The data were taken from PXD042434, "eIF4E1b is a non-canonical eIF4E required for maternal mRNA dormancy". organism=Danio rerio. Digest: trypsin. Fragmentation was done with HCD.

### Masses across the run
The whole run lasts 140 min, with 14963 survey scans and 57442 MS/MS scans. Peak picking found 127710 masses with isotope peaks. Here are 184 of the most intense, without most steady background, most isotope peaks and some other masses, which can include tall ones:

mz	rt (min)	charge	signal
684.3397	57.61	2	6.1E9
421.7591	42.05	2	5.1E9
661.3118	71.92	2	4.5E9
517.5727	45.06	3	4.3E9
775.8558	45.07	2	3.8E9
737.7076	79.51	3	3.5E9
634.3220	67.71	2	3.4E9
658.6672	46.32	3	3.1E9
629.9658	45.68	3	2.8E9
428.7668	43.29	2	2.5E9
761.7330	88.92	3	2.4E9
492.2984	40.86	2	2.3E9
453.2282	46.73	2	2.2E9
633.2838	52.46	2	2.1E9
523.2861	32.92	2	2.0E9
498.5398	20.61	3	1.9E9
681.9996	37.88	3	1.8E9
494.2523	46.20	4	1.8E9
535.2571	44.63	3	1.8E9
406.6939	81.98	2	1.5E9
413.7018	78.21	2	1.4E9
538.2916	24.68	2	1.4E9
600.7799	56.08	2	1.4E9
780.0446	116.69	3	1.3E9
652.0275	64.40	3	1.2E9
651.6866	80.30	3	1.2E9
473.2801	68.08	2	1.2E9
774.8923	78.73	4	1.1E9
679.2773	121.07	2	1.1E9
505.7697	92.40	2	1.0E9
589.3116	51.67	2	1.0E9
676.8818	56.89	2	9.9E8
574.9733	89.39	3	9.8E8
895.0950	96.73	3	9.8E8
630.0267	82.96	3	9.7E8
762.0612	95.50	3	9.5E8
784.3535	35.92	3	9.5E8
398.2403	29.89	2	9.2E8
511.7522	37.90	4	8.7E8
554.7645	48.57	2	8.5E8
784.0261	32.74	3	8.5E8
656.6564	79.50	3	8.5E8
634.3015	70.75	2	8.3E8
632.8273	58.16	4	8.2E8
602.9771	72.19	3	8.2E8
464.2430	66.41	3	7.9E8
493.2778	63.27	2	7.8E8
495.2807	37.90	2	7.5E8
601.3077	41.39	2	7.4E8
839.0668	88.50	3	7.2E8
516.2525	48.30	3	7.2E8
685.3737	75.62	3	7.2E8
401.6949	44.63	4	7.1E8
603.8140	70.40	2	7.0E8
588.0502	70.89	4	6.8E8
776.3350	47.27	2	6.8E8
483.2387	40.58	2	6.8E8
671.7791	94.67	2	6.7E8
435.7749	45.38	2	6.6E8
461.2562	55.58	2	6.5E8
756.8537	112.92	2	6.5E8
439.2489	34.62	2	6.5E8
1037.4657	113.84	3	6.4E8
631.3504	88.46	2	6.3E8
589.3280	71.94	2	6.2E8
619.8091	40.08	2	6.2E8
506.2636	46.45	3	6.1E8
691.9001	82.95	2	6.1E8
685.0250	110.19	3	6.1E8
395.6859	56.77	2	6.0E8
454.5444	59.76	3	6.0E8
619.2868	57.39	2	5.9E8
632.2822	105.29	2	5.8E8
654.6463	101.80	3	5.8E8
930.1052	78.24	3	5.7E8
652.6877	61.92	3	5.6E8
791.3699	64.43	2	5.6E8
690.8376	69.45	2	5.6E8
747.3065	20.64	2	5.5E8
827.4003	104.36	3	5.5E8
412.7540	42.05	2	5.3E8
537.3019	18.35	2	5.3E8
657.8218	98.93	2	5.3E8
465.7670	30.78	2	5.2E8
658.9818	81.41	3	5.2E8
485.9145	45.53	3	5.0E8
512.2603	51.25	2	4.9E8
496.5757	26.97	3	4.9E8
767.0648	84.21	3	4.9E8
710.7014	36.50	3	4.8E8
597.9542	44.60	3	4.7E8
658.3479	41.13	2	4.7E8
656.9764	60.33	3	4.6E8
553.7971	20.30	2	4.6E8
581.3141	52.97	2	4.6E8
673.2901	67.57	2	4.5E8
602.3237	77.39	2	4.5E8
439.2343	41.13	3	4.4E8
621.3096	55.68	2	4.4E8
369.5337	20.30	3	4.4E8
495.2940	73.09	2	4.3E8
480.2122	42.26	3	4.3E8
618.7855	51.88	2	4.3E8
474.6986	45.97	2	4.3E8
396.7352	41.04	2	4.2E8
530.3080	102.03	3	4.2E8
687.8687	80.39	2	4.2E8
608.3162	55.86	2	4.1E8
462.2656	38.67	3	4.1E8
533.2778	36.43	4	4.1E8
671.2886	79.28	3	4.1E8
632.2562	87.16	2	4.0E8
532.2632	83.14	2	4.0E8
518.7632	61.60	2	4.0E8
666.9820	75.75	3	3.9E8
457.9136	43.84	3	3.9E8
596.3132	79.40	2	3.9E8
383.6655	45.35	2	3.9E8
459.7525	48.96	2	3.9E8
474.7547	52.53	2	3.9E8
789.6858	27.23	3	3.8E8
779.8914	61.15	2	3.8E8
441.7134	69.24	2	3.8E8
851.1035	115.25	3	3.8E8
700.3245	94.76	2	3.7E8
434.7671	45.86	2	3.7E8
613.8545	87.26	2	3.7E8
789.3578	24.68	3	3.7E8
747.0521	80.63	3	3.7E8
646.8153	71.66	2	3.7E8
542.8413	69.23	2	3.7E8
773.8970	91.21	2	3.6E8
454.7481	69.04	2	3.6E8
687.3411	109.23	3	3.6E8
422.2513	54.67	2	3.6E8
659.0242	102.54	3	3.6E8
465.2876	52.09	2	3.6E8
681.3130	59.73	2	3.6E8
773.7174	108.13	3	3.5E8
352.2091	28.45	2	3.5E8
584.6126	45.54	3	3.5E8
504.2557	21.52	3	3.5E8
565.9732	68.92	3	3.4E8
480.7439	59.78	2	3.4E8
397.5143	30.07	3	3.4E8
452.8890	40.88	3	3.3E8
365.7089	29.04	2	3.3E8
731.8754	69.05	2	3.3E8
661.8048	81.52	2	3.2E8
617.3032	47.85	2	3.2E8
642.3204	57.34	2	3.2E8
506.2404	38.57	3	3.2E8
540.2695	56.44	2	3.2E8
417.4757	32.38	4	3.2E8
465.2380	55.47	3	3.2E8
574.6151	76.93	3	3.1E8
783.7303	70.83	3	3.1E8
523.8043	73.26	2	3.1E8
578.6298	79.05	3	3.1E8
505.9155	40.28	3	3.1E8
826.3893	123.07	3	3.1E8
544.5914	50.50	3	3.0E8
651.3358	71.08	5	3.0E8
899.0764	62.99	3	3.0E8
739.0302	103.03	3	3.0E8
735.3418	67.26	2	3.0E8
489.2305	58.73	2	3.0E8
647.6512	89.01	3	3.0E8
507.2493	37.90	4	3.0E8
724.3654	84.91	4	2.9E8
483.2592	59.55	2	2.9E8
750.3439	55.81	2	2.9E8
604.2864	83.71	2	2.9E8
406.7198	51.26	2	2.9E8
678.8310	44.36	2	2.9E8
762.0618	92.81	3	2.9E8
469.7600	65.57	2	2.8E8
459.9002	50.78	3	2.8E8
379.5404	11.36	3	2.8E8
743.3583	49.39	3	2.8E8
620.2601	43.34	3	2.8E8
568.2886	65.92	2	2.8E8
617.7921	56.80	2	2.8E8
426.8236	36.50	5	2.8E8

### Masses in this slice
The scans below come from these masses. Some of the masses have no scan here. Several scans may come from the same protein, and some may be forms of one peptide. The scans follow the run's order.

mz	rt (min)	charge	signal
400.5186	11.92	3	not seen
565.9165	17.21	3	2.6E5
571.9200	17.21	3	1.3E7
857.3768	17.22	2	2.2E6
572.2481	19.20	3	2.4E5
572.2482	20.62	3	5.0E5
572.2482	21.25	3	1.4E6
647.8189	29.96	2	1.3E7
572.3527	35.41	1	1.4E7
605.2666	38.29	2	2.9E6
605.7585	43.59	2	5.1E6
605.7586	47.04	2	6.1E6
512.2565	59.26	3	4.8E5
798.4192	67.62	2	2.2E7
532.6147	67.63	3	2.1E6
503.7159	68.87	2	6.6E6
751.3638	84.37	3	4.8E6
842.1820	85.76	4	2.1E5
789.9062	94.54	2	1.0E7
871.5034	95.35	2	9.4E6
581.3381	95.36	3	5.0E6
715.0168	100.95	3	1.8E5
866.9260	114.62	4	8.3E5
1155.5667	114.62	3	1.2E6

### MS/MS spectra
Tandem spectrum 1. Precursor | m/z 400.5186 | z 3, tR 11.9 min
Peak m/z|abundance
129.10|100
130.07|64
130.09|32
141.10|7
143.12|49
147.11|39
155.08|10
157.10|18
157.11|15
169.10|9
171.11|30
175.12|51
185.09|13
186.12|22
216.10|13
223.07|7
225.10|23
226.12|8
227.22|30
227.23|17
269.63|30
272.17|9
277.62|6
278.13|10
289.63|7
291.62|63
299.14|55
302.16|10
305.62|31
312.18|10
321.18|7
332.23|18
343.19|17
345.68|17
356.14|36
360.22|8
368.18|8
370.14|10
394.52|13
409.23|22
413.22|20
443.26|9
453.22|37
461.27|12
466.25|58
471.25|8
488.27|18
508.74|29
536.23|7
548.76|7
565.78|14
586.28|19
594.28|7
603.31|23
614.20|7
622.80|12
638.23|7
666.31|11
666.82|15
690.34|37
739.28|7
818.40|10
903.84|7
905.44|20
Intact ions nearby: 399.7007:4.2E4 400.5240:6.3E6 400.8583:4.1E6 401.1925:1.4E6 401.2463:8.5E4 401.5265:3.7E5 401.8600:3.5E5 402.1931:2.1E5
Best match: no confident match

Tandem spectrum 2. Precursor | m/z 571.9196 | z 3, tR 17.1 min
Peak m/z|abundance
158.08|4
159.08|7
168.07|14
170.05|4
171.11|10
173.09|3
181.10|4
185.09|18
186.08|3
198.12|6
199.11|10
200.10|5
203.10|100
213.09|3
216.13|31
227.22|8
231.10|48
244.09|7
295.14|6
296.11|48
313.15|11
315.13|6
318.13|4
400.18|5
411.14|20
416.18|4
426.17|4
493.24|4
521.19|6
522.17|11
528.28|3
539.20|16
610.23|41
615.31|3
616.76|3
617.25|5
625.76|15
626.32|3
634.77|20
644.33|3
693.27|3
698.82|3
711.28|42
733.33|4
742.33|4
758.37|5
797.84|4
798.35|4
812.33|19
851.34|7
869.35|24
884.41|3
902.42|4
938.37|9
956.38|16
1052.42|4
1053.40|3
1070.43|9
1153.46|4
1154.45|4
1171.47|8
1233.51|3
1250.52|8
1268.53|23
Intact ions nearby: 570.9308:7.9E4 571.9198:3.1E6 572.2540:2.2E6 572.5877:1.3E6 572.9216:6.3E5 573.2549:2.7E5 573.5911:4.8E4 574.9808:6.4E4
Best match: TESKPTNSGTTAQDC[+45.9877]K
Match probability: 90%
Close rivals: n/a
Fragment assignments: 296.11: y(2), 411.14: y(3), 539.20: y(4), 610.23: y(5), 711.28: y(6), 812.33: y(7), 869.35: y(8), 956.38: y(9), 1070.43: y(10), 1171.47: y(11), 1268.53: y(12), 634.77: y(12)++, 698.82: y(13)++, 742.33: y(14)++, 231.10: b(2), 318.13: b(3), 644.33: b(6), 758.37: b(7), 902.42: b(9), 521.19: y(4)-H2O, 522.17: y(4)-NH3, 693.27: y(6)-H2O, 851.34: y(8)-H2O, 426.17: y(8)-H2O++, 938.37: y(9)-H2O, 1052.42: y(10)-H2O, 1053.40: y(10)-NH3, 1153.46: y(11)-H2O, 1154.45: y(11)-NH3, 1250.52: y(12)-H2O, 625.76: y(12)-H2O++, 733.33: y(14)-H2O++, 797.84: y(15)-H2O++, 798.35: y(15)-NH3++, 213.09: b(2)-H2O, 626.32: b(6)-H2O, 884.41: b(9)-H2O, 203.10: a(2), 159.08: internal GT, 171.11: internal PT-CO, 173.09: internal TA, 181.10: internal PT-H2O, 198.12: internal SK-H2O, 199.11: internal PT, 200.10: internal AQ, 216.13: internal SK, 244.09: internal QD, 295.14: internal PTN-H2O, 313.15: internal PTN, 315.13: internal AQD, 400.18: internal PTNS, 416.18: internal TAQD

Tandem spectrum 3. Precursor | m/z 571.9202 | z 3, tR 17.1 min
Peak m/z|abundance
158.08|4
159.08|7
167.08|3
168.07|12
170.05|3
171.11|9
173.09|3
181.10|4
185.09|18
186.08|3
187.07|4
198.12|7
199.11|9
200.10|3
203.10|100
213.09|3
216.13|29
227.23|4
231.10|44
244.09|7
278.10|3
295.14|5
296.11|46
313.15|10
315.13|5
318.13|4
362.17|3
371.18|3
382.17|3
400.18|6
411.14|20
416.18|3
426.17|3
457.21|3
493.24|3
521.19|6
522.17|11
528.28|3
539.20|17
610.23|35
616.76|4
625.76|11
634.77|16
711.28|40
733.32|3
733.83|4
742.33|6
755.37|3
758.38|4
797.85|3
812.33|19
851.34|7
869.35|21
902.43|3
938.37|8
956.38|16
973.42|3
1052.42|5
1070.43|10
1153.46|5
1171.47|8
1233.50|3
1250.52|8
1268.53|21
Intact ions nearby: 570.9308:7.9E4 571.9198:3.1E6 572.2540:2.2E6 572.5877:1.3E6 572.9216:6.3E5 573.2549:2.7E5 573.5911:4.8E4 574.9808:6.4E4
The same precursor as scan 2 and at about the same time. Recurring here: that scan's y(7), y(8), y(9), y(10), y(11), y(12), y(12)++ and y(14)++.
Best match: TESKPTNSGTTAQDC[+45.9877]K
Match probability: 90%
Close rivals: n/a
Fragment assignments: 296.11: y(2), 411.14: y(3), 539.20: y(4), 610.23: y(5), 711.28: y(6), 812.33: y(7), 869.35: y(8), 956.38: y(9), 1070.43: y(10), 1171.47: y(11), 1268.53: y(12), 634.77: y(12)++, 742.33: y(14)++, 231.10: b(2), 318.13: b(3), 758.38: b(7), 902.43: b(9), 278.10: y(2)-H2O, 521.19: y(4)-H2O, 522.17: y(4)-NH3, 851.34: y(8)-H2O, 426.17: y(8)-H2O++, 938.37: y(9)-H2O, 1052.42: y(10)-H2O, 1153.46: y(11)-H2O, 1250.52: y(12)-H2O, 625.76: y(12)-H2O++, 733.32: y(14)-H2O++, 797.85: y(15)-H2O++, 213.09: b(2)-H2O, 371.18: b(7)-NH3++, 203.10: a(2), 159.08: internal GT, 171.11: internal PT-CO, 173.09: internal TA, 181.10: internal PT-H2O, 198.12: internal SK-H2O, 199.11: internal PT, 200.10: internal AQ, 216.13: internal SK, 244.09: internal QD, 295.14: internal PTN-H2O, 313.15: internal PTN, 315.13: internal AQD, 400.18: internal PTNS, 416.18: internal TAQD, 457.21: internal PTNSG, 733.83: y(14)-H2O++ 13C

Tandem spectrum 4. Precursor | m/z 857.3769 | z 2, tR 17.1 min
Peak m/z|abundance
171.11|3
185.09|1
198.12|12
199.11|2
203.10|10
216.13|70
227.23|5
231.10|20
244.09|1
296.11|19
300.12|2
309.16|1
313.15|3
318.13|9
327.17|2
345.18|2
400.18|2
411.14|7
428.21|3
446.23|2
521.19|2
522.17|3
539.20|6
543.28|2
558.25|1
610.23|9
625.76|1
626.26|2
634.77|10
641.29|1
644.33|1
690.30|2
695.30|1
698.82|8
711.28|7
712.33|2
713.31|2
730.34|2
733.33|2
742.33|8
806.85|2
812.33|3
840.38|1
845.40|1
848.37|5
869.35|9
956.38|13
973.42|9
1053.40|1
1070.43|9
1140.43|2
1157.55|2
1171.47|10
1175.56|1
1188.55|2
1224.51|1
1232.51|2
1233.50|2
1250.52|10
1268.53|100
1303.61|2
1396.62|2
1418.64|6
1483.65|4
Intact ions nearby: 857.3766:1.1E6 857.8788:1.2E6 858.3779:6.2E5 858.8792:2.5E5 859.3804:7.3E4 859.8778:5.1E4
The same neutral mass as scan 3, in a different charge state and at about the same time. The peaks in common include scan 3's y(7), y(8), y(9), y(10), y(11), y(12), y(12)++ and y(14)++.
Best match: TESKPTNSGTTAQDC[+45.9877]K
Match probability: 90%
Close rivals: n/a
Fragment assignments: 296.11: y(2), 411.14: y(3), 539.20: y(4), 610.23: y(5), 711.28: y(6), 812.33: y(7), 869.35: y(8), 956.38: y(9), 1070.43: y(10), 1171.47: y(11), 1268.53: y(12), 634.77: y(12)++, 1396.62: y(13), 698.82: y(13)++, 1483.65: y(14), 742.33: y(14)++, 806.85: y(15)++, 231.10: b(2), 318.13: b(3), 446.23: b(4), 543.28: b(5), 644.33: b(6), 845.40: b(8), 1175.56: b(12), 1303.61: b(13), 1418.64: b(14), 521.19: y(4)-H2O, 522.17: y(4)-NH3, 1053.40: y(10)-NH3, 1250.52: y(12)-H2O, 625.76: y(12)-H2O++, 626.26: y(12)-NH3++, 690.30: y(13)-NH3++, 733.33: y(14)-H2O++, 300.12: b(3)-H2O, 428.21: b(4)-H2O, 1157.55: b(12)-H2O, 203.10: a(2), 848.37: prec-H2O++, 171.11: internal PT-CO, 198.12: internal SK-H2O, 199.11: internal PT, 216.13: internal SK, 244.09: internal QD, 313.15: internal PTN, 327.17: internal ESK-H2O, 345.18: internal ESK, 400.18: internal PTNS, 558.25: internal PTNSGT

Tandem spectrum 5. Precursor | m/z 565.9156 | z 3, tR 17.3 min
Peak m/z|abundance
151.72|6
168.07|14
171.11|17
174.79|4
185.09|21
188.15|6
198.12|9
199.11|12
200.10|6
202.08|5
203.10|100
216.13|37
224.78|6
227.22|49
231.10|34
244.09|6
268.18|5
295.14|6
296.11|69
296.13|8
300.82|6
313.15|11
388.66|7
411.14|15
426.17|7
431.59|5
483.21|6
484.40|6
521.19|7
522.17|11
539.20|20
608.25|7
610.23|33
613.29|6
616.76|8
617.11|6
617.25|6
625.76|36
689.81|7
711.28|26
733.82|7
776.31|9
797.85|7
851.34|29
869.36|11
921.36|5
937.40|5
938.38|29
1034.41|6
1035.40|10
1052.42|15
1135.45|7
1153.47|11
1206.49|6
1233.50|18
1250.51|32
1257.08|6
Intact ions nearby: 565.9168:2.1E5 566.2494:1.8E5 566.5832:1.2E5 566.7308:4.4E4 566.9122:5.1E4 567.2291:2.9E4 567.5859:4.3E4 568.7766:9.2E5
Best match: TESKPTNSGT[-18.0106]TAQDC[+45.9877]K
Match probability: 35%
Close rivals: n/a
Fragment assignments: 296.11: y(2), 411.14: y(3), 539.20: y(4), 610.23: y(5), 711.28: y(6), 851.34: y(8), 426.17: y(8)++, 938.38: y(9), 1052.42: y(10), 1153.47: y(11), 1250.51: y(12), 625.76: y(12)++, 689.81: y(13)++, 797.85: y(15)++, 231.10: b(2), 521.19: y(4)-H2O, 522.17: y(4)-NH3, 776.31: y(7)-H2O, 388.66: y(7)-H2O++, 1034.41: y(10)-H2O, 1035.40: y(10)-NH3, 1135.45: y(11)-H2O, 1233.50: y(12)-NH3, 616.76: y(12)-H2O++, 617.25: y(12)-NH3++, 203.10: a(2), 171.11: internal PT-CO, 185.09: internal T[-18.0106]T, 198.12: internal SK-H2O, 199.11: internal PT, 200.10: internal AQ, 202.08: internal NS, 216.13: internal SK, 244.09: internal QD, 295.14: internal PTN-H2O, 313.15: internal PTN

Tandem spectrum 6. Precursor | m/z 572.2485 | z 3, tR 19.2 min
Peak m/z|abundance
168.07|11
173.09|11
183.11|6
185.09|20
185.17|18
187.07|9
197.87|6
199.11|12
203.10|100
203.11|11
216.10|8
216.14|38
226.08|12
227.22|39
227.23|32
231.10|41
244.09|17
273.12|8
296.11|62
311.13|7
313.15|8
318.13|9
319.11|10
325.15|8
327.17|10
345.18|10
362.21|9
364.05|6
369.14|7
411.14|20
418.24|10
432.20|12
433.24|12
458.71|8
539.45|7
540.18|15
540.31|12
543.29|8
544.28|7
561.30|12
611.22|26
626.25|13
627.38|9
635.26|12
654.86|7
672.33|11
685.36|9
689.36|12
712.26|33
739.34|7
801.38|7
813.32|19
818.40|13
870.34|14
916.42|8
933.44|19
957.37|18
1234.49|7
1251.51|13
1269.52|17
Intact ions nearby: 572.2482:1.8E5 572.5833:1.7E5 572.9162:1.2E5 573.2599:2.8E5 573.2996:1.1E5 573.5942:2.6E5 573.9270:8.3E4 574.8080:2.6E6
Relative to scan 4, this peptide measures about 0.98 Da heavier. Recurring here: scan 4's b(2), b(3), y(2) and y(3). Shifted by that mass: scan 4's y(4) to 540.18, y(5) to 611.22, y(6) to 712.26, y(7) to 813.32, y(8) to 870.34.
Best match: TESKPTNSGTTAQ[+0.9840]DC[+45.9877]K
Match probability: 90%
Close rivals: n/a
Fragment assignments: 296.11: y(2), 411.14: y(3), 540.18: y(4), 611.22: y(5), 712.26: y(6), 813.32: y(7), 870.34: y(8), 957.37: y(9), 1269.52: y(12), 635.26: y(12)++, 231.10: b(2), 318.13: b(3), 1251.51: y(12)-H2O, 626.25: y(12)-H2O++, 203.10: a(2), 173.09: internal TA, 199.11: internal PT, 216.10: internal TN, 216.14: internal SK, 313.15: internal PTN, 327.17: internal ESK-H2O, 345.18: internal ESK

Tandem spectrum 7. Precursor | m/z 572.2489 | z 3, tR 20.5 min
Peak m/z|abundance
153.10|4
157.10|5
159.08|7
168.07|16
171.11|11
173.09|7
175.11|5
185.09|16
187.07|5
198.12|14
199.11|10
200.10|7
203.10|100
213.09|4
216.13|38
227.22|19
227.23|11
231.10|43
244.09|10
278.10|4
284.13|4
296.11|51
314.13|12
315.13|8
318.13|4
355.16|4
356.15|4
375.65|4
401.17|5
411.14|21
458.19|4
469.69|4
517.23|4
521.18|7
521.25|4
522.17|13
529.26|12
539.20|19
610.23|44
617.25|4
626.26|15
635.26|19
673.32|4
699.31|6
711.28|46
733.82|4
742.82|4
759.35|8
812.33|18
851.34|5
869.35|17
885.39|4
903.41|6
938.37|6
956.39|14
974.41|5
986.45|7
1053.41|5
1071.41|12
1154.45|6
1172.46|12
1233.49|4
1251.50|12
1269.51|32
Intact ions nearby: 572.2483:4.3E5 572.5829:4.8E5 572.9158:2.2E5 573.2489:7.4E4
The same precursor as scan 6. A modification may sit on another residue here, which would move the fragments between the two sites. Recurring here: scan 6's b(2), b(3), y(2), y(3), y(12) and y(12)++.
Best match: TESKPTN[+0.9840]SGTTAQDC[+45.9877]K
Match probability: 90%
Close rivals: n/a
Fragment assignments: 296.11: y(2), 411.14: y(3), 539.20: y(4), 610.23: y(5), 711.28: y(6), 356.15: y(6)++, 812.33: y(7), 869.35: y(8), 956.39: y(9), 1071.41: y(10), 1172.46: y(11), 1269.51: y(12), 635.26: y(12)++, 699.31: y(13)++, 742.82: y(14)++, 231.10: b(2), 318.13: b(3), 759.35: b(7), 903.41: b(9), 278.10: y(2)-H2O, 521.18: y(4)-H2O, 522.17: y(4)-NH3, 851.34: y(8)-H2O, 938.37: y(9)-H2O, 469.69: y(9)-H2O++, 1053.41: y(10)-H2O, 1154.45: y(11)-H2O, 1251.50: y(12)-H2O, 626.26: y(12)-H2O++, 733.82: y(14)-H2O++, 213.09: b(2)-H2O, 885.39: b(9)-H2O, 986.45: b(10)-H2O, 203.10: a(2), 159.08: internal GT, 171.11: internal PT-CO, 173.09: internal TA, 198.12: internal SK-H2O, 199.11: internal PT, 200.10: internal AQ, 216.13: internal SK, 244.09: internal QD, 314.13: internal PTN[+0.9840], 315.13: internal AQD, 401.17: internal PTN[+0.9840]S, 458.19: internal PTN[+0.9840]SG

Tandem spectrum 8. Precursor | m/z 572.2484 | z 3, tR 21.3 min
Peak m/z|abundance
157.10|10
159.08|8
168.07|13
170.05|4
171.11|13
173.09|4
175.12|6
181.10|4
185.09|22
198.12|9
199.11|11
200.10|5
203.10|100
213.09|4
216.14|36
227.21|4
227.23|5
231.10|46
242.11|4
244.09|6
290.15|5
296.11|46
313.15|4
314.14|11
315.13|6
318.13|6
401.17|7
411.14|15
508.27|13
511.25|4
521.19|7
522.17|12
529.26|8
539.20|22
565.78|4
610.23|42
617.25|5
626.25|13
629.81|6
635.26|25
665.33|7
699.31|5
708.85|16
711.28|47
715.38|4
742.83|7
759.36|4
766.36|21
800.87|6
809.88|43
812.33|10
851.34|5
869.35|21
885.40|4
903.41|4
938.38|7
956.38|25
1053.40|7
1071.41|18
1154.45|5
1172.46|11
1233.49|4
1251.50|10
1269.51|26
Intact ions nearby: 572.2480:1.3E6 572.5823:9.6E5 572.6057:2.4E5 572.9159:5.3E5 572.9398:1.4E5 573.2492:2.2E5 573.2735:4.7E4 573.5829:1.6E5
Same precursor as scan 6, but 2 min later. A modification may sit on another residue here, which would move the fragments between the two sites. Recurring here: that scan's b(2), b(3), y(2), y(3), y(12) and y(12)++.
Best match: TESKPTN[+0.9840]SGTTAQDC[+45.9877]K
Match probability: 90%
Close rivals: n/a
Fragment assignments: 296.11: y(2), 411.14: y(3), 539.20: y(4), 610.23: y(5), 711.28: y(6), 812.33: y(7), 869.35: y(8), 956.38: y(9), 1071.41: y(10), 1172.46: y(11), 1269.51: y(12), 635.26: y(12)++, 699.31: y(13)++, 742.83: y(14)++, 231.10: b(2), 318.13: b(3), 759.36: b(7), 903.41: b(9), 521.19: y(4)-H2O, 522.17: y(4)-NH3, 851.34: y(8)-H2O, 938.38: y(9)-H2O, 1053.40: y(10)-H2O, 1154.45: y(11)-H2O, 1251.50: y(12)-H2O, 626.25: y(12)-H2O++, 213.09: b(2)-H2O, 885.40: b(9)-H2O, 203.10: a(2), 159.08: internal GT, 171.11: internal PT-CO, 173.09: internal TA, 181.10: internal PT-H2O, 198.12: internal SK-H2O, 199.11: internal PT, 200.10: internal AQ, 216.14: internal SK, 244.09: internal QD, 314.14: internal PTN[+0.9840], 315.13: internal AQD, 401.17: internal PTN[+0.9840]S

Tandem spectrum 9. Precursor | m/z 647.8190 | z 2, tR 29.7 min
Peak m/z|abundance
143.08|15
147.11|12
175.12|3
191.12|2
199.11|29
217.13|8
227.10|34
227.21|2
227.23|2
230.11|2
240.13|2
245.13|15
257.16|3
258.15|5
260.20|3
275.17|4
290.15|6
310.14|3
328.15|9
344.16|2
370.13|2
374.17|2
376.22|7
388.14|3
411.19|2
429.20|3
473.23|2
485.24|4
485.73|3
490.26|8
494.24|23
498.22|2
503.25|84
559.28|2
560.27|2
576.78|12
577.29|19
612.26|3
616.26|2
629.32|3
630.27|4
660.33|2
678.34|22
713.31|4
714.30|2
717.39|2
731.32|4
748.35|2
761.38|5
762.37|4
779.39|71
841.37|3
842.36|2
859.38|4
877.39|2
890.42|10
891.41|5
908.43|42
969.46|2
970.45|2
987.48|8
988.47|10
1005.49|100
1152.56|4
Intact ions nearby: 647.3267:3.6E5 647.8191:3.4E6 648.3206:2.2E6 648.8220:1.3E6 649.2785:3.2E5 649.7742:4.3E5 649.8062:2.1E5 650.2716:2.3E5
Best match: AAFPETTSNTQK
Match probability: 99%
Close rivals: n/a
Fragment assignments: 147.11: y(1), 275.17: y(2), 376.22: y(3), 490.26: y(4), 577.29: y(5), 678.34: y(6), 779.39: y(7), 908.43: y(8), 1005.49: y(9), 503.25: y(9)++, 1152.56: y(10), 576.78: y(10)++, 143.08: b(2), 290.15: b(3), 257.16: y(2)-H2O, 258.15: y(2)-NH3, 473.23: y(4)-NH3, 559.28: y(5)-H2O, 560.27: y(5)-NH3, 660.33: y(6)-H2O, 761.38: y(7)-H2O, 762.37: y(7)-NH3, 890.42: y(8)-H2O, 891.41: y(8)-NH3, 987.48: y(9)-H2O, 988.47: y(9)-NH3, 494.24: y(9)-H2O++, 199.11: internal PE-CO, 217.13: internal FP-CO, 227.10: internal PE, 230.11: internal TQ, 245.13: internal FP, 310.14: internal PET-H2O, 328.15: internal PET, 344.16: internal NTQ, 374.17: internal FPE, 429.20: internal PETT

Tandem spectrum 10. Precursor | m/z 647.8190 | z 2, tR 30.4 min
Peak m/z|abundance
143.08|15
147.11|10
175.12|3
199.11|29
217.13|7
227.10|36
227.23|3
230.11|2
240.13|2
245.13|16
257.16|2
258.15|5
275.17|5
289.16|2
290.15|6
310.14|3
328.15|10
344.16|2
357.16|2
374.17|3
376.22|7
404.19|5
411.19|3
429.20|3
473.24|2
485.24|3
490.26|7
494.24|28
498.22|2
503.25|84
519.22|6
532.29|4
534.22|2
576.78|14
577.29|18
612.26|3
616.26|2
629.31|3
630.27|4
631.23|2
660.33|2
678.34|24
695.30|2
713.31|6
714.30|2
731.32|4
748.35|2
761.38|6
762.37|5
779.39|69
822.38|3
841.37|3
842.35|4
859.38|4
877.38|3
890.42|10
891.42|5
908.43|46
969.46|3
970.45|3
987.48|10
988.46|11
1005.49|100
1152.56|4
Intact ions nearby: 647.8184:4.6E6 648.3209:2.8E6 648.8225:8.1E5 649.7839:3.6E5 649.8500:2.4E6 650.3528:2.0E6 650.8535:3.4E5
Same precursor as scan 9. Shared peaks include that scan's y(5), y(6), y(7), y(8), y(9), y(9)++, y(10) and y(10)++.
Best match: AAFPETTSNTQK
Match probability: 99%
Close rivals: n/a
Fragment assignments: 147.11: y(1), 275.17: y(2), 376.22: y(3), 490.26: y(4), 577.29: y(5), 678.34: y(6), 779.39: y(7), 908.43: y(8), 1005.49: y(9), 503.25: y(9)++, 1152.56: y(10), 576.78: y(10)++, 143.08: b(2), 290.15: b(3), 257.16: y(2)-H2O, 258.15: y(2)-NH3, 473.24: y(4)-NH3, 660.33: y(6)-H2O, 761.38: y(7)-H2O, 762.37: y(7)-NH3, 890.42: y(8)-H2O, 891.42: y(8)-NH3, 987.48: y(9)-H2O, 988.46: y(9)-NH3, 494.24: y(9)-H2O++, 199.11: internal PE-CO, 217.13: internal FP-CO, 227.10: internal PE, 230.11: internal TQ, 245.13: internal FP, 310.14: internal PET-H2O, 328.15: internal PET, 374.17: internal FPE, 429.20: internal PETT, 630.27: internal PETTSN

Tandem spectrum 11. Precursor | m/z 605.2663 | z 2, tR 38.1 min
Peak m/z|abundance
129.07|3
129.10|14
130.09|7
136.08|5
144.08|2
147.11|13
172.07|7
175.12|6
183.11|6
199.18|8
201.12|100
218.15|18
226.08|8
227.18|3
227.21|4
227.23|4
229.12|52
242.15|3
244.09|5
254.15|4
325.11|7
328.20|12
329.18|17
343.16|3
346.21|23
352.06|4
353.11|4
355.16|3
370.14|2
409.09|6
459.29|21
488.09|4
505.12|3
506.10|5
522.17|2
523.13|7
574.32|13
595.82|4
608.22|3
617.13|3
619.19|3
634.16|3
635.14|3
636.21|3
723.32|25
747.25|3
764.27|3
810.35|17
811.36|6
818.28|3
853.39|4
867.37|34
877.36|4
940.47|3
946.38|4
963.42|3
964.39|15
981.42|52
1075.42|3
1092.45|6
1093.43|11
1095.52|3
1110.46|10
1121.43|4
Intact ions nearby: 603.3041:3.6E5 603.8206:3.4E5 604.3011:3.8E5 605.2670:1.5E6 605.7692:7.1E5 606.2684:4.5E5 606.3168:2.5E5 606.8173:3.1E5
Best match: VENGSC[+45.9877]DIQAK
Match probability: 90%
Close rivals: n/a
Fragment assignments: 147.11: y(1), 218.15: y(2), 346.21: y(3), 459.29: y(4), 574.32: y(5), 723.32: y(6), 810.35: y(7), 867.37: y(8), 981.42: y(9), 1110.46: y(10), 229.12: b(2), 343.16: b(3), 636.21: b(6), 129.10: y(1)-H2O, 130.09: y(1)-NH3, 328.20: y(3)-H2O, 329.18: y(3)-NH3, 964.39: y(9)-NH3, 1092.45: y(10)-H2O, 1093.43: y(10)-NH3, 619.19: b(6)-NH3, 201.12: a(2), 608.22: a(6), 144.08: internal NG-CO, 172.07: internal NG, 226.08: internal EN-H2O, 242.15: internal IQ, 244.09: internal EN, 352.06: internal SC[+45.9877]D, 409.09: internal GSC[+45.9877]D

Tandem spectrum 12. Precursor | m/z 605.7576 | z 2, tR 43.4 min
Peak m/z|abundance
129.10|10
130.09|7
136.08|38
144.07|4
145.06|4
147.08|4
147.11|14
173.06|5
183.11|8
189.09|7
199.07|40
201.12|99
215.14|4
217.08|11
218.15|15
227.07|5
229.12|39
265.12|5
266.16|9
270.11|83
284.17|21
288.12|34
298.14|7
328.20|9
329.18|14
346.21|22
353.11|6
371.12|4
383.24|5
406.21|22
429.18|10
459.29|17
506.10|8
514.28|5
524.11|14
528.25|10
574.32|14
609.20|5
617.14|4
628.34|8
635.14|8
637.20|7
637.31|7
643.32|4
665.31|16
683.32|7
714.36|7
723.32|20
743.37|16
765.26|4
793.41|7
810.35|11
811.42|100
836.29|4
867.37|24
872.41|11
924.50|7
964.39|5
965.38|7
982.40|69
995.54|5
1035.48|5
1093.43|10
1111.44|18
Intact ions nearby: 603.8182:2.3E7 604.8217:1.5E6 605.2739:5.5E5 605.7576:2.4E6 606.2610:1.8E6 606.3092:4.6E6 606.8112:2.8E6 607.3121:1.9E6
Relative to scan 11, the neutral mass is about 0.98 Da heavier. Shared peaks include that scan's y(1), y(2), y(3), y(4), y(5), y(6), y(7) and y(8). Shifted by that mass: that scan's b(6) to 637.20, y(9) to 982.40, y(10) to 1111.44.
Best match: VEN[+0.9840]GSC[+45.9877]DIQAK
Match probability: 90%
Close rivals: n/a
Fragment assignments: 147.11: y(1), 218.15: y(2), 346.21: y(3), 459.29: y(4), 574.32: y(5), 723.32: y(6), 810.35: y(7), 867.37: y(8), 982.40: y(9), 1111.44: y(10), 229.12: b(2), 637.20: b(6), 129.10: y(1)-H2O, 130.09: y(1)-NH3, 328.20: y(3)-H2O, 329.18: y(3)-NH3, 964.39: y(9)-H2O, 965.38: y(9)-NH3, 1093.43: y(10)-H2O, 201.12: a(2), 609.20: a(6)

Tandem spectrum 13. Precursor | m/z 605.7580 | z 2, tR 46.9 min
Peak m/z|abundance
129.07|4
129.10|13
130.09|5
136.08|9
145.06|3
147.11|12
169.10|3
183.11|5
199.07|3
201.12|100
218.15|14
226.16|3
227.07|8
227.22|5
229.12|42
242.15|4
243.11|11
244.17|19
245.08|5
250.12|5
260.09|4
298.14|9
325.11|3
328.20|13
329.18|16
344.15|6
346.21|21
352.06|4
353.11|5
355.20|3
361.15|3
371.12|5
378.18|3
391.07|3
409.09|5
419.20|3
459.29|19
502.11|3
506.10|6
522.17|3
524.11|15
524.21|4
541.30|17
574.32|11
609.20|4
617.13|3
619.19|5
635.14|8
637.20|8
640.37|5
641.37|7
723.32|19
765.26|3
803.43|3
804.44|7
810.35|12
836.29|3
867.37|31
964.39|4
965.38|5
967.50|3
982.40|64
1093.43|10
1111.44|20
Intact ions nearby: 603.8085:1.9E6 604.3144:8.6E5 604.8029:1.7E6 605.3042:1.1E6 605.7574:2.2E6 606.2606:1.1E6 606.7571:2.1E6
Same precursor as scan 12, but 3 min later. The peaks in common include scan 12's y(3), y(4), y(5), y(6), y(7), y(8), y(9) and y(10).
Best match: VEN[+0.9840]GSC[+45.9877]DIQAK
Match probability: 90%
Close rivals: n/a
Fragment assignments: 147.11: y(1), 218.15: y(2), 346.21: y(3), 459.29: y(4), 574.32: y(5), 723.32: y(6), 810.35: y(7), 867.37: y(8), 982.40: y(9), 1111.44: y(10), 229.12: b(2), 344.15: b(3), 637.20: b(6), 129.10: y(1)-H2O, 130.09: y(1)-NH3, 328.20: y(3)-H2O, 329.18: y(3)-NH3, 964.39: y(9)-H2O, 965.38: y(9)-NH3, 1093.43: y(10)-H2O, 619.19: b(6)-H2O, 201.12: a(2), 609.20: a(6), 145.06: internal GS, 227.07: internal EN[+0.9840]-H2O, 242.15: internal IQ, 245.08: internal EN[+0.9840], 260.09: internal N[+0.9840]GS, 352.06: internal SC[+45.9877]D, 409.09: internal N[+0.9840]GSC[+45.9877]

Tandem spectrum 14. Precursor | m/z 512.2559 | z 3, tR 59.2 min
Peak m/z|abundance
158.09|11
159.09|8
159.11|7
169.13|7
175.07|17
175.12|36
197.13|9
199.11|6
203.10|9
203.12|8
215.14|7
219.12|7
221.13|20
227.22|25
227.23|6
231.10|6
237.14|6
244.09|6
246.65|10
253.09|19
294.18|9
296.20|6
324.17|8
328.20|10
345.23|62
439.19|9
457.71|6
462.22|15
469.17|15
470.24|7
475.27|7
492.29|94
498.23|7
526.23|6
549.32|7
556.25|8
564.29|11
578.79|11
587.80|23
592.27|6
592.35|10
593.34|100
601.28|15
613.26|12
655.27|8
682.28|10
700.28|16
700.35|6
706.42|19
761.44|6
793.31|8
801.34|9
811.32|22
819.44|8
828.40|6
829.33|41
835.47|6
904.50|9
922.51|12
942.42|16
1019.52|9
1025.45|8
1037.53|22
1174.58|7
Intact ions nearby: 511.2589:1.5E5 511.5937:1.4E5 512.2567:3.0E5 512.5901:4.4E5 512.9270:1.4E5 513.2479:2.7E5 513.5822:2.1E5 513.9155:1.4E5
Best match: SSSVHDSELTFGLR
Match probability: 99%
Close rivals: n/a
Fragment assignments: 175.12: y(1), 345.23: y(3), 492.29: y(4), 246.65: y(4)++, 593.34: y(5), 706.42: y(6), 835.47: y(7), 922.51: y(8), 1037.53: y(9), 1174.58: y(10), 587.80: y(10)++, 175.07: b(2), 498.23: b(5), 613.26: b(6), 700.28: b(7), 829.33: b(8), 942.42: b(9), 158.09: y(1)-NH3, 328.20: y(3)-NH3, 475.27: y(4)-NH3, 904.50: y(8)-H2O, 1019.52: y(9)-H2O, 578.79: y(10)-H2O++, 244.09: b(3)-H2O, 682.28: b(7)-H2O, 811.32: b(8)-H2O, 1025.45: b(10)-H2O, 470.24: a(5), 801.34: a(8), 197.13: internal LT-H2O, 215.14: internal LT, 237.14: internal VH, 253.09: internal HD, 324.17: internal SVH, 439.19: internal SVHD, 469.17: internal HDSE

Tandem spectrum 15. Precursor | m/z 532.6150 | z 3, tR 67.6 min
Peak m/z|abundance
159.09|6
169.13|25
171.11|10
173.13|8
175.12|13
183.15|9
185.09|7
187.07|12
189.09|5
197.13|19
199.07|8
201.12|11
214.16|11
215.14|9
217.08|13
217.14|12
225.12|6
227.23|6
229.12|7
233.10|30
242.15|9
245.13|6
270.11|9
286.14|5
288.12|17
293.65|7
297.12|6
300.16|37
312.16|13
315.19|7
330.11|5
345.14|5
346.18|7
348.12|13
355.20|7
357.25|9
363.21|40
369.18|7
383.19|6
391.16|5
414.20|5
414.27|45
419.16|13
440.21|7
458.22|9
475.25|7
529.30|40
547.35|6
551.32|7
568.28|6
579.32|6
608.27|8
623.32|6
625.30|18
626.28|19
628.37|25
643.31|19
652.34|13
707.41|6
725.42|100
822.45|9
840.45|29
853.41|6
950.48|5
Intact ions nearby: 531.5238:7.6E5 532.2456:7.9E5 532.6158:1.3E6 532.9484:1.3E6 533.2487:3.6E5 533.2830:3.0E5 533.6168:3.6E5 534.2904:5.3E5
Best match: QLSEQGLDPVDGPIK
Match probability: 99%
Close rivals: n/a
Fragment assignments: 357.25: y(3), 414.27: y(4), 529.30: y(5), 628.37: y(6), 725.42: y(7), 363.21: y(7)++, 840.45: y(8), 242.15: b(2), 458.22: b(4), 643.31: b(6), 707.41: y(7)-H2O, 225.12: b(2)-NH3, 312.16: b(3)-NH3, 440.21: b(4)-H2O, 568.28: b(5)-H2O, 625.30: b(6)-H2O, 626.28: b(6)-NH3, 853.41: b(8)-H2O, 214.16: a(2), 169.13: internal PV-CO, 171.11: internal GL, 173.13: internal LS-CO, 189.09: internal SE-CO, 197.13: internal PV, 199.07: internal SE-H2O, 201.12: internal LS, 217.08: internal SE, 229.12: internal LD, 270.11: internal DGP, 286.14: internal GLD, 345.14: internal SEQ, 369.18: internal PVDG, 383.19: internal GLDP, 414.20: internal QGLD, 579.32: internal PVDGPI

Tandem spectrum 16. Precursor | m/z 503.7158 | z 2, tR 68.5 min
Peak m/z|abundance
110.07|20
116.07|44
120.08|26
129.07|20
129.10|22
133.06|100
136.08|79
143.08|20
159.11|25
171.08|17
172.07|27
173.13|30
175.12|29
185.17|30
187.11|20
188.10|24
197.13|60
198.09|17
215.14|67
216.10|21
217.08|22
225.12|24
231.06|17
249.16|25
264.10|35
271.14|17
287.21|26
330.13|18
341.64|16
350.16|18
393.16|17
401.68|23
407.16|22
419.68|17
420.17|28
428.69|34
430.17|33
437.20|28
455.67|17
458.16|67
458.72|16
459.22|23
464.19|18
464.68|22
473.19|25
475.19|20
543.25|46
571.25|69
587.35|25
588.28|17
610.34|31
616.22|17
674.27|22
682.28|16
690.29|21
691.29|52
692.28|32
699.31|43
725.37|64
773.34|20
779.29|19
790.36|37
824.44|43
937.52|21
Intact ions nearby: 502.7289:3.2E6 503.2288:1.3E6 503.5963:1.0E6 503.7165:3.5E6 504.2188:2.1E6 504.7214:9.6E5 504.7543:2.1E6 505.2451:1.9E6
Best match: no confident match
Several fragments fit a peptide of similar m/z: ELDDVLVDQGHLR/3 at m/z 503.60, with 175.12: y(1), 473.19: b(4), 610.34: y(5), 725.37: y(6), 824.44: y(7), 937.52: y(8)

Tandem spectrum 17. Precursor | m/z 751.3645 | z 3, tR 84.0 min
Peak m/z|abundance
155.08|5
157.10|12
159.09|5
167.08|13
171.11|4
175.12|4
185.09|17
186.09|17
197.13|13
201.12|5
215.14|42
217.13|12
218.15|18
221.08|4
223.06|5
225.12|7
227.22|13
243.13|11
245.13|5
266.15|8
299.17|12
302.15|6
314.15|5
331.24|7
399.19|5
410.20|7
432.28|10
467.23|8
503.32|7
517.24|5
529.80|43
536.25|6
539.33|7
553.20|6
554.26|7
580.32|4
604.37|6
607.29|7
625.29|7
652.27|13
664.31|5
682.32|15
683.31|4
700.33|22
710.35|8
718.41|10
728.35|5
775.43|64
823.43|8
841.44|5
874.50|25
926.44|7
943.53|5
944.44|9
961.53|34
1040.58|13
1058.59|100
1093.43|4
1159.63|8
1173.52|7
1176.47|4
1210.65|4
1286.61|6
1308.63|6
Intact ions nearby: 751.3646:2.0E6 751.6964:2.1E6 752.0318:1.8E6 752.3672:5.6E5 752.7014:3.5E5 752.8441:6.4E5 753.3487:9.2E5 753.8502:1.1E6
Best match: EIGQGSAGPFC[+45.9877]TPSVGNTATIAK
Match probability: 90%
Close rivals: n/a
Fragment assignments: 218.15: y(2), 331.24: y(3), 432.28: y(4), 503.32: y(5), 604.37: y(6), 718.41: y(7), 775.43: y(8), 874.50: y(9), 961.53: y(10), 1058.59: y(11), 529.80: y(11)++, 1159.63: y(12), 580.32: y(12)++, 1308.63: y(13), 728.35: y(14)++, 243.13: b(2), 700.33: b(8), 201.12: y(2)-NH3, 943.53: y(10)-H2O, 1040.58: y(11)-H2O, 225.12: b(2)-H2O, 410.20: b(4)-H2O, 467.23: b(5)-H2O, 554.26: b(6)-H2O, 625.29: b(7)-H2O, 682.32: b(8)-H2O, 926.44: b(10)-H2O, 215.14: a(2), 155.08: internal GP, 157.10: internal VG, 167.08: internal PS-H2O, 171.11: internal IG, 185.09: internal PS, 186.09: internal GQ, 217.13: internal PF-CO, 245.13: internal PF, 299.17: internal IGQ, 302.15: internal GPF

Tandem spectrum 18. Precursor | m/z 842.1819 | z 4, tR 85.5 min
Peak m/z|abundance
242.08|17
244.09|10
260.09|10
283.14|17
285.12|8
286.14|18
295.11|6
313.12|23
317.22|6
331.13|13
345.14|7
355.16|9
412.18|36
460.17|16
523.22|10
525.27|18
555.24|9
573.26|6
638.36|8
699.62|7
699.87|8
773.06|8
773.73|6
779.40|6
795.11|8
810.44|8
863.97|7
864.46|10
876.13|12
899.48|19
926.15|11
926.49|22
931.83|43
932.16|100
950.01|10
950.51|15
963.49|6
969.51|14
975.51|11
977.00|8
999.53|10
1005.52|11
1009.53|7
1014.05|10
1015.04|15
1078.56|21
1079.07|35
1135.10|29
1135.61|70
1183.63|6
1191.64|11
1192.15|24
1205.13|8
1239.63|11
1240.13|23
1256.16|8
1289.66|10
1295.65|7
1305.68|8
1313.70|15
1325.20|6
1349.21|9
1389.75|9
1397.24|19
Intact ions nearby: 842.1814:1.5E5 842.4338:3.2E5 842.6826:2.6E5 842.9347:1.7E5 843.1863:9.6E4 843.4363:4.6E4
Best match: LDGSAEPANEILEQTAHDRPLVAQTYSAAVAK
Match probability: 90%
Close rivals: n/a
Fragment assignments: 317.22: y(3), 810.44: y(8), 1009.53: y(10), 863.97: y(16)++, 899.48: y(17)++, 950.01: y(18)++, 1014.05: y(19)++, 1078.56: y(20)++, 1135.10: y(21)++, 1191.64: y(22)++, 1256.16: y(23)++, 1397.24: y(26)++, 931.83: y(26)+++, 286.14: b(3), 573.26: b(6), 1005.52: y(19)-NH3++, 355.16: b(4)-H2O, 555.24: b(6)-H2O, 242.08: internal DGS-H2O, 260.09: internal DGS, 283.14: internal PAN, 331.13: internal DGSA, 345.14: internal GSAE, 412.18: internal EPAN, 525.27: internal PANEI, 638.36: internal PANEIL, 864.46: y(16)++ 13C, 932.16: y(26)+++ 13C, 950.51: y(18)++ 13C, 1079.07: y(20)++ 13C, 1135.61: y(21)++ 13C, 1192.15: y(22)++ 13C

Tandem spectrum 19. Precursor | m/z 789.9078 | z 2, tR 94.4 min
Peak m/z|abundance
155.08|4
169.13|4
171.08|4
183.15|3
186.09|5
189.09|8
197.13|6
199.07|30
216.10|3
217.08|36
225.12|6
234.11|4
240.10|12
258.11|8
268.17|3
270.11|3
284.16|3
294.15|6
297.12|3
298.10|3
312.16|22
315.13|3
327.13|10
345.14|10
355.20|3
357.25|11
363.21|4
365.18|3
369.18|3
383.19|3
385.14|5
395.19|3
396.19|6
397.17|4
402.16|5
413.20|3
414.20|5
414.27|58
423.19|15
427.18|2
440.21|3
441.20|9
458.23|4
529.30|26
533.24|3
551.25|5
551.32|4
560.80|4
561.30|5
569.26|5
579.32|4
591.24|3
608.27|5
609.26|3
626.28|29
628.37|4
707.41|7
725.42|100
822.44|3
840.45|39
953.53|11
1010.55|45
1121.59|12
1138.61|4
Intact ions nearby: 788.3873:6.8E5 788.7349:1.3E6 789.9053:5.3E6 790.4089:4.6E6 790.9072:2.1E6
Compared with scan 15, this peptide measures about 17.02 Da lighter. Shared peaks include that scan's y(3), y(4), y(5), y(6), y(7), y(7)++ and y(8). Shifted by that mass: scan 15's b(2) to 225.12, b(4) to 441.20, b(6) to 626.28.
Best match: [-17.0265]-QLSEQGLDPVDGPIK
Match probability: 99%
Close rivals: n/a
Fragment assignments: 357.25: y(3), 414.27: y(4), 529.30: y(5), 628.37: y(6), 725.42: y(7), 363.21: y(7)++, 840.45: y(8), 953.53: y(9), 1010.55: y(10), 1138.61: y(11), 225.12: b(2), 312.16: b(3), 441.20: b(4), 569.26: b(5), 626.28: b(6), 707.41: y(7)-H2O, 822.44: y(8)-H2O, 1121.59: y(11)-NH3, 560.80: y(11)-H2O++, 294.15: b(3)-H2O, 423.19: b(4)-H2O, 551.25: b(5)-H2O, 608.27: b(6)-H2O, 197.13: a(2), 284.16: a(3), 413.20: a(4), 155.08: internal GP, 186.09: internal QG, 189.09: internal SE-CO, 199.07: internal SE-H2O, 217.08: internal SE, 240.10: internal EQ-H2O, 258.11: internal EQ, 268.17: internal GPI, 270.11: internal DGP, 297.12: internal EQG-H2O, 315.13: internal EQG, 327.13: internal SEQ-H2O, 345.14: internal SEQ, 369.18: internal PVDG, 383.19: internal GLDP, 402.16: internal SEQG, 414.20: internal QGLD, 427.18: internal DPVD, 458.23: internal LSEQ, 579.32: internal PVDGPI, 561.30: y(11)-H2O++ 13C

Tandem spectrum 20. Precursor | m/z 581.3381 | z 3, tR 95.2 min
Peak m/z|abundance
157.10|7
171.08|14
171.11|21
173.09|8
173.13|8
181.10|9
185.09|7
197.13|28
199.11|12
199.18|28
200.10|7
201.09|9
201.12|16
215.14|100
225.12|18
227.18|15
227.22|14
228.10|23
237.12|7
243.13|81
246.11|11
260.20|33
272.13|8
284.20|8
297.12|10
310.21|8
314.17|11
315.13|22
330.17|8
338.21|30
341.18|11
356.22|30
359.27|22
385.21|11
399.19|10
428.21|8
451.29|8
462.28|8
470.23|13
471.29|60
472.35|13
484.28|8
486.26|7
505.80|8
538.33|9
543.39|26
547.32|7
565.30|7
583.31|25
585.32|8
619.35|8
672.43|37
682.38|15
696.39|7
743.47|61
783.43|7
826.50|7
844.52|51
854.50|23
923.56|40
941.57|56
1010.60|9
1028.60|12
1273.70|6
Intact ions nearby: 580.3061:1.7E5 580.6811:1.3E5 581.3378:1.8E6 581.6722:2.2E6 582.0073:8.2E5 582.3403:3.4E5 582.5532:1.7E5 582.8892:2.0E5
Best match: ELLLSGTSPTAEALVLK
Match probability: 99%
Close rivals: n/a
Fragment assignments: 260.20: y(2), 359.27: y(3), 472.35: y(4), 543.39: y(5), 672.43: y(6), 743.47: y(7), 844.52: y(8), 941.57: y(9), 471.29: y(9)++, 1028.60: y(10), 1273.70: y(13), 243.13: b(2), 356.22: b(3), 826.50: y(8)-H2O, 923.56: y(9)-H2O, 462.28: y(9)-H2O++, 1010.60: y(10)-H2O, 505.80: y(10)-H2O++, 585.32: y(12)-NH3++, 225.12: b(2)-H2O, 338.21: b(3)-H2O, 451.29: b(4)-H2O, 538.33: b(5)-H2O, 696.39: b(7)-H2O, 783.43: b(8)-H2O, 215.14: a(2), 157.10: internal SP-CO, 171.11: internal PT-CO, 173.09: internal TA, 173.13: internal LS-CO, 181.10: internal PT-H2O, 185.09: internal SP, 199.11: internal PT, 199.18: internal LL-CO, 201.09: internal AE, 201.12: internal LS, 227.18: internal LL, 228.10: internal SGT-H2O, 246.11: internal SGT, 272.13: internal AEA, 284.20: internal ALV, 314.17: internal EAL, 385.21: internal AEAL, 399.19: internal PTAE, 470.23: internal PTAEA, 583.31: internal PTAEAL

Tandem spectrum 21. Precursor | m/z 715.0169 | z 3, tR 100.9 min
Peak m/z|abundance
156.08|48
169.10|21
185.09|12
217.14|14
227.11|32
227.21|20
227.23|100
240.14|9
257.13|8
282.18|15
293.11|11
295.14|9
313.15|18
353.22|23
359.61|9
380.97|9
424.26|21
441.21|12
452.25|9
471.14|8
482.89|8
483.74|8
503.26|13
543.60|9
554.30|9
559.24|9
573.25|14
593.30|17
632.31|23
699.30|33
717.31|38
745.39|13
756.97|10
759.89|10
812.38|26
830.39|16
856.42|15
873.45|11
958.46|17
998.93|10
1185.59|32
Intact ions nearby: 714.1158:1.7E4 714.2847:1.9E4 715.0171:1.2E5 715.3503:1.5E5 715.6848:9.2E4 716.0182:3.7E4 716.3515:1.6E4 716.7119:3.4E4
Best match: APALAC[+45.9877]GSIQPSQQLEYLAH
Match probability: 90%
Close rivals: n/a
Fragment assignments: 156.08: y(1), 227.11: y(2), 503.26: y(4), 632.31: y(5), 745.39: y(6), 873.45: y(7), 1185.59: y(10), 593.30: y(10)++, 169.10: b(2), 240.14: b(3), 353.22: b(4), 424.26: b(5), 573.25: b(6), 717.31: b(8), 830.39: b(9), 958.46: b(10), 856.42: y(7)-NH3, 699.30: b(8)-H2O, 812.38: b(9)-H2O, 185.09: internal PS, 257.13: internal QQ, 282.18: internal PAL, 293.11: internal EY, 295.14: internal QPS-H2O, 313.15: internal QPS, 441.21: internal QPSQ, 554.30: internal PSQQL, 559.24: internal PALAC[+45.9877]G

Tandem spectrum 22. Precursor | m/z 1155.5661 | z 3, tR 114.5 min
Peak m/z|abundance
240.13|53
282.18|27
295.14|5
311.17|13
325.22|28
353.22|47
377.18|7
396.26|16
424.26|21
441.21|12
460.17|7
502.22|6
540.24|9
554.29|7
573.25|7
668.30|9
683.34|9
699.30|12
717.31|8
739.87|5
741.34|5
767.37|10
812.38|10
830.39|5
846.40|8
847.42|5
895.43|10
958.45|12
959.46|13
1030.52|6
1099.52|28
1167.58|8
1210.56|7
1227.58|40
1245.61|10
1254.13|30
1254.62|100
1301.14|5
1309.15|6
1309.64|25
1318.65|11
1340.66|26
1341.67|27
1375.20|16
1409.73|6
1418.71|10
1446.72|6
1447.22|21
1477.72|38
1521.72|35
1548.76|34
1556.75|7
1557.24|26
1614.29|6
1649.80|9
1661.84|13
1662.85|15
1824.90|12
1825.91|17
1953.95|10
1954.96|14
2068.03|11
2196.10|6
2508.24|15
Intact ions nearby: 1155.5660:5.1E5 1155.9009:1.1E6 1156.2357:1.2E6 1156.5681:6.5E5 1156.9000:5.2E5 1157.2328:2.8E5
Relative to scan 21, this peptide measures about 1321.65 Da heavier. Recurring here: that scan's b(3), b(4), b(5), b(6), b(8), b(9) and b(10). Shifted by that mass, divided by the ion's charge: scan 21's y(1) to 1477.72 (y(12) here), y(2) to 1548.76 (y(13) here), y(4) to 1824.90 (y(15) here), y(5) to 1953.95 (y(16) here), y(10)++ to 1254.13 (y(21)++ here).
Best match: APALAC[+45.9877]GSIQPSQQLEYLAHIQGFQVQYSDR
Match probability: 90%
Close rivals: n/a
Fragment assignments: 377.18: y(3), 540.24: y(4), 668.30: y(5), 767.37: y(6), 895.43: y(7), 1099.52: y(9), 1227.58: y(10), 1340.66: y(11), 1477.72: y(12), 1548.76: y(13), 1661.84: y(14), 1824.90: y(15), 1953.95: y(16), 1254.13: y(21)++, 1446.72: y(25)++, 240.13: b(3), 353.22: b(4), 424.26: b(5), 573.25: b(6), 717.31: b(8), 830.39: b(9), 958.45: b(10), 1210.56: y(10)-NH3, 1245.61: y(21)-NH3++, 1309.15: y(22)-H2O++, 1309.64: y(22)-NH3++, 699.30: b(8)-H2O, 812.38: b(9)-H2O, 325.22: a(4), 396.26: a(5), 282.18: internal PAL, 441.21: internal QPSQ, 502.22: internal PALAC[+45.9877], 554.29: internal PSQQL, 683.34: internal PSQQLE, 1341.67: y(11) 13C, 1662.85: y(14) 13C, 1825.91: y(15) 13C, 1954.96: y(16) 13C

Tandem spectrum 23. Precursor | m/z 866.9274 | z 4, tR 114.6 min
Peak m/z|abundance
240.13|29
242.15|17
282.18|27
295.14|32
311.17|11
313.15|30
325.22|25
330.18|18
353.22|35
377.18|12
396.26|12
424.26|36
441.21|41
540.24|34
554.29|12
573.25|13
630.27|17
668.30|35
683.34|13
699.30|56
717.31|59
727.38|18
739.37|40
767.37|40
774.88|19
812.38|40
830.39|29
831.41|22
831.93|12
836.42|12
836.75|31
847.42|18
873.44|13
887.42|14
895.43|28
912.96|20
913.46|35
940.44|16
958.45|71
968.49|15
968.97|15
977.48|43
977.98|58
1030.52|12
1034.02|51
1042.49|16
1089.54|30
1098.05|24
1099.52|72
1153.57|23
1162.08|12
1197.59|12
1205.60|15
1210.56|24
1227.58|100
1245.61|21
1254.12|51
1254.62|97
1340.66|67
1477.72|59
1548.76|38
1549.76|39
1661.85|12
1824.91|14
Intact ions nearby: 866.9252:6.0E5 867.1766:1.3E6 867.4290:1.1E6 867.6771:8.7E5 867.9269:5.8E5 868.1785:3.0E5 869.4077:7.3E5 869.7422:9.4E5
Same neutral mass as scan 22, at another charge and at about the same time. Recurring here: scan 22's y(9), y(10), y(11), y(12), y(13), y(14), y(15) and y(21)++.
Best match: APALAC[+45.9877]GSIQPSQQLEYLAHIQGFQVQYSDR
Match probability: 85%
Close rivals: n/a
Fragment assignments: 377.18: y(3), 540.24: y(4), 668.30: y(5), 767.37: y(6), 895.43: y(7), 1042.49: y(8), 1099.52: y(9), 1227.58: y(10), 1340.66: y(11), 1477.72: y(12), 739.37: y(12)++, 1548.76: y(13), 774.88: y(13)++, 1661.85: y(14), 1824.91: y(15), 912.96: y(15)++, 977.48: y(16)++, 1034.02: y(17)++, 1098.05: y(18)++, 1162.08: y(19)++, 1205.60: y(20)++, 1254.12: y(21)++, 836.42: y(21)+++, 240.13: b(3), 353.22: b(4), 424.26: b(5), 573.25: b(6), 630.27: b(7), 717.31: b(8), 830.39: b(9), 958.45: b(10), 1210.56: y(10)-NH3, 968.97: y(16)-NH3++, 1089.54: y(18)-NH3++, 1153.57: y(19)-NH3++, 1245.61: y(21)-NH3++, 699.30: b(8)-H2O, 812.38: b(9)-H2O, 940.44: b(10)-H2O, 325.22: a(4), 396.26: a(5), 242.15: internal IQ, 282.18: internal PAL, 295.14: internal QPS-H2O, 313.15: internal QPS, 441.21: internal QPSQ, 554.29: internal PSQQL, 683.34: internal PSQQLE, 836.75: y(21)+++ 13C, 913.46: y(15)++ 13C, 977.98: y(16)++ 13C, 1254.62: y(21)++ 13C, 1549.76: y(13) 13C

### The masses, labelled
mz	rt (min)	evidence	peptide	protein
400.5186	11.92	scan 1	unassigned	-
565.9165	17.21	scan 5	TESKPTNSGT[-18.0106]TAQDC[+45.9877]K (only a guess)	stau2, if the peptide is right
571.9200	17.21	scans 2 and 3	TESKPTNSGTTAQDC[+45.9877]K	stau2
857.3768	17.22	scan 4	TESKPTNSGTTAQDC[+45.9877]K	stau2
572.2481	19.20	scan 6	TESKPTNSGTTAQ[+0.9840]DC[+45.9877]K	stau2
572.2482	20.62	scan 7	TESKPTN[+0.9840]SGTTAQDC[+45.9877]K	stau2
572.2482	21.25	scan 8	TESKPTN[+0.9840]SGTTAQDC[+45.9877]K	stau2
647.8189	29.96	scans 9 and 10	AAFPETTSNTQK	stau2
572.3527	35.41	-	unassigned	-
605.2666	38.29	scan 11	VENGSC[+45.9877]DIQAK	stau2
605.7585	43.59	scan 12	VEN[+0.9840]GSC[+45.9877]DIQAK	stau2
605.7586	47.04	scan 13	VEN[+0.9840]GSC[+45.9877]DIQAK	stau2
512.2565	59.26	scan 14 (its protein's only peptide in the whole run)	SSSVHDSELTFGLR	snta1 (rests on one peptide)
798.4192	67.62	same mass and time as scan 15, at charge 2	QLSEQGLDPVDGPIK	stau2
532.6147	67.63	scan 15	QLSEQGLDPVDGPIK	stau2
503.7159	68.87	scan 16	unassigned	-
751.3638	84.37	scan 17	EIGQGSAGPFC[+45.9877]TPSVGNTATIAK	stau2
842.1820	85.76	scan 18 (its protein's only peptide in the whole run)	LDGSAEPANEILEQTAHDRPLVAQTYSAAVAK	wipi2 (rests on one peptide)
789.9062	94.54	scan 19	[-17.0265]-QLSEQGLDPVDGPIK	stau2
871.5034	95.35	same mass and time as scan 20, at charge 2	ELLLSGTSPTAEALVLK	stau2
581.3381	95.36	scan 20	ELLLSGTSPTAEALVLK	stau2
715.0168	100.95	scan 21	APALAC[+45.9877]GSIQPSQQLEYLAH	stau2
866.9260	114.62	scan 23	APALAC[+45.9877]GSIQPSQQLEYLAHIQGFQVQYSDR	stau2
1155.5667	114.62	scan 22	APALAC[+45.9877]GSIQPSQQLEYLAHIQGFQVQYSDR	stau2

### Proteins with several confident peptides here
- Scans 2, 3, 4, 6, 7, 8, 9, 10, 11, 12, 13, 15, 17, 19, 20, 21, 22 and 23: 8 peptides of Double-stranded RNA-binding protein Staufen homolog 2 (stau2, Q7ZW47). These scans cover residues 398-409, 442-481, 484-514, 554-579 and 585-600 of its 606 residues. Scan 5 may belong here too.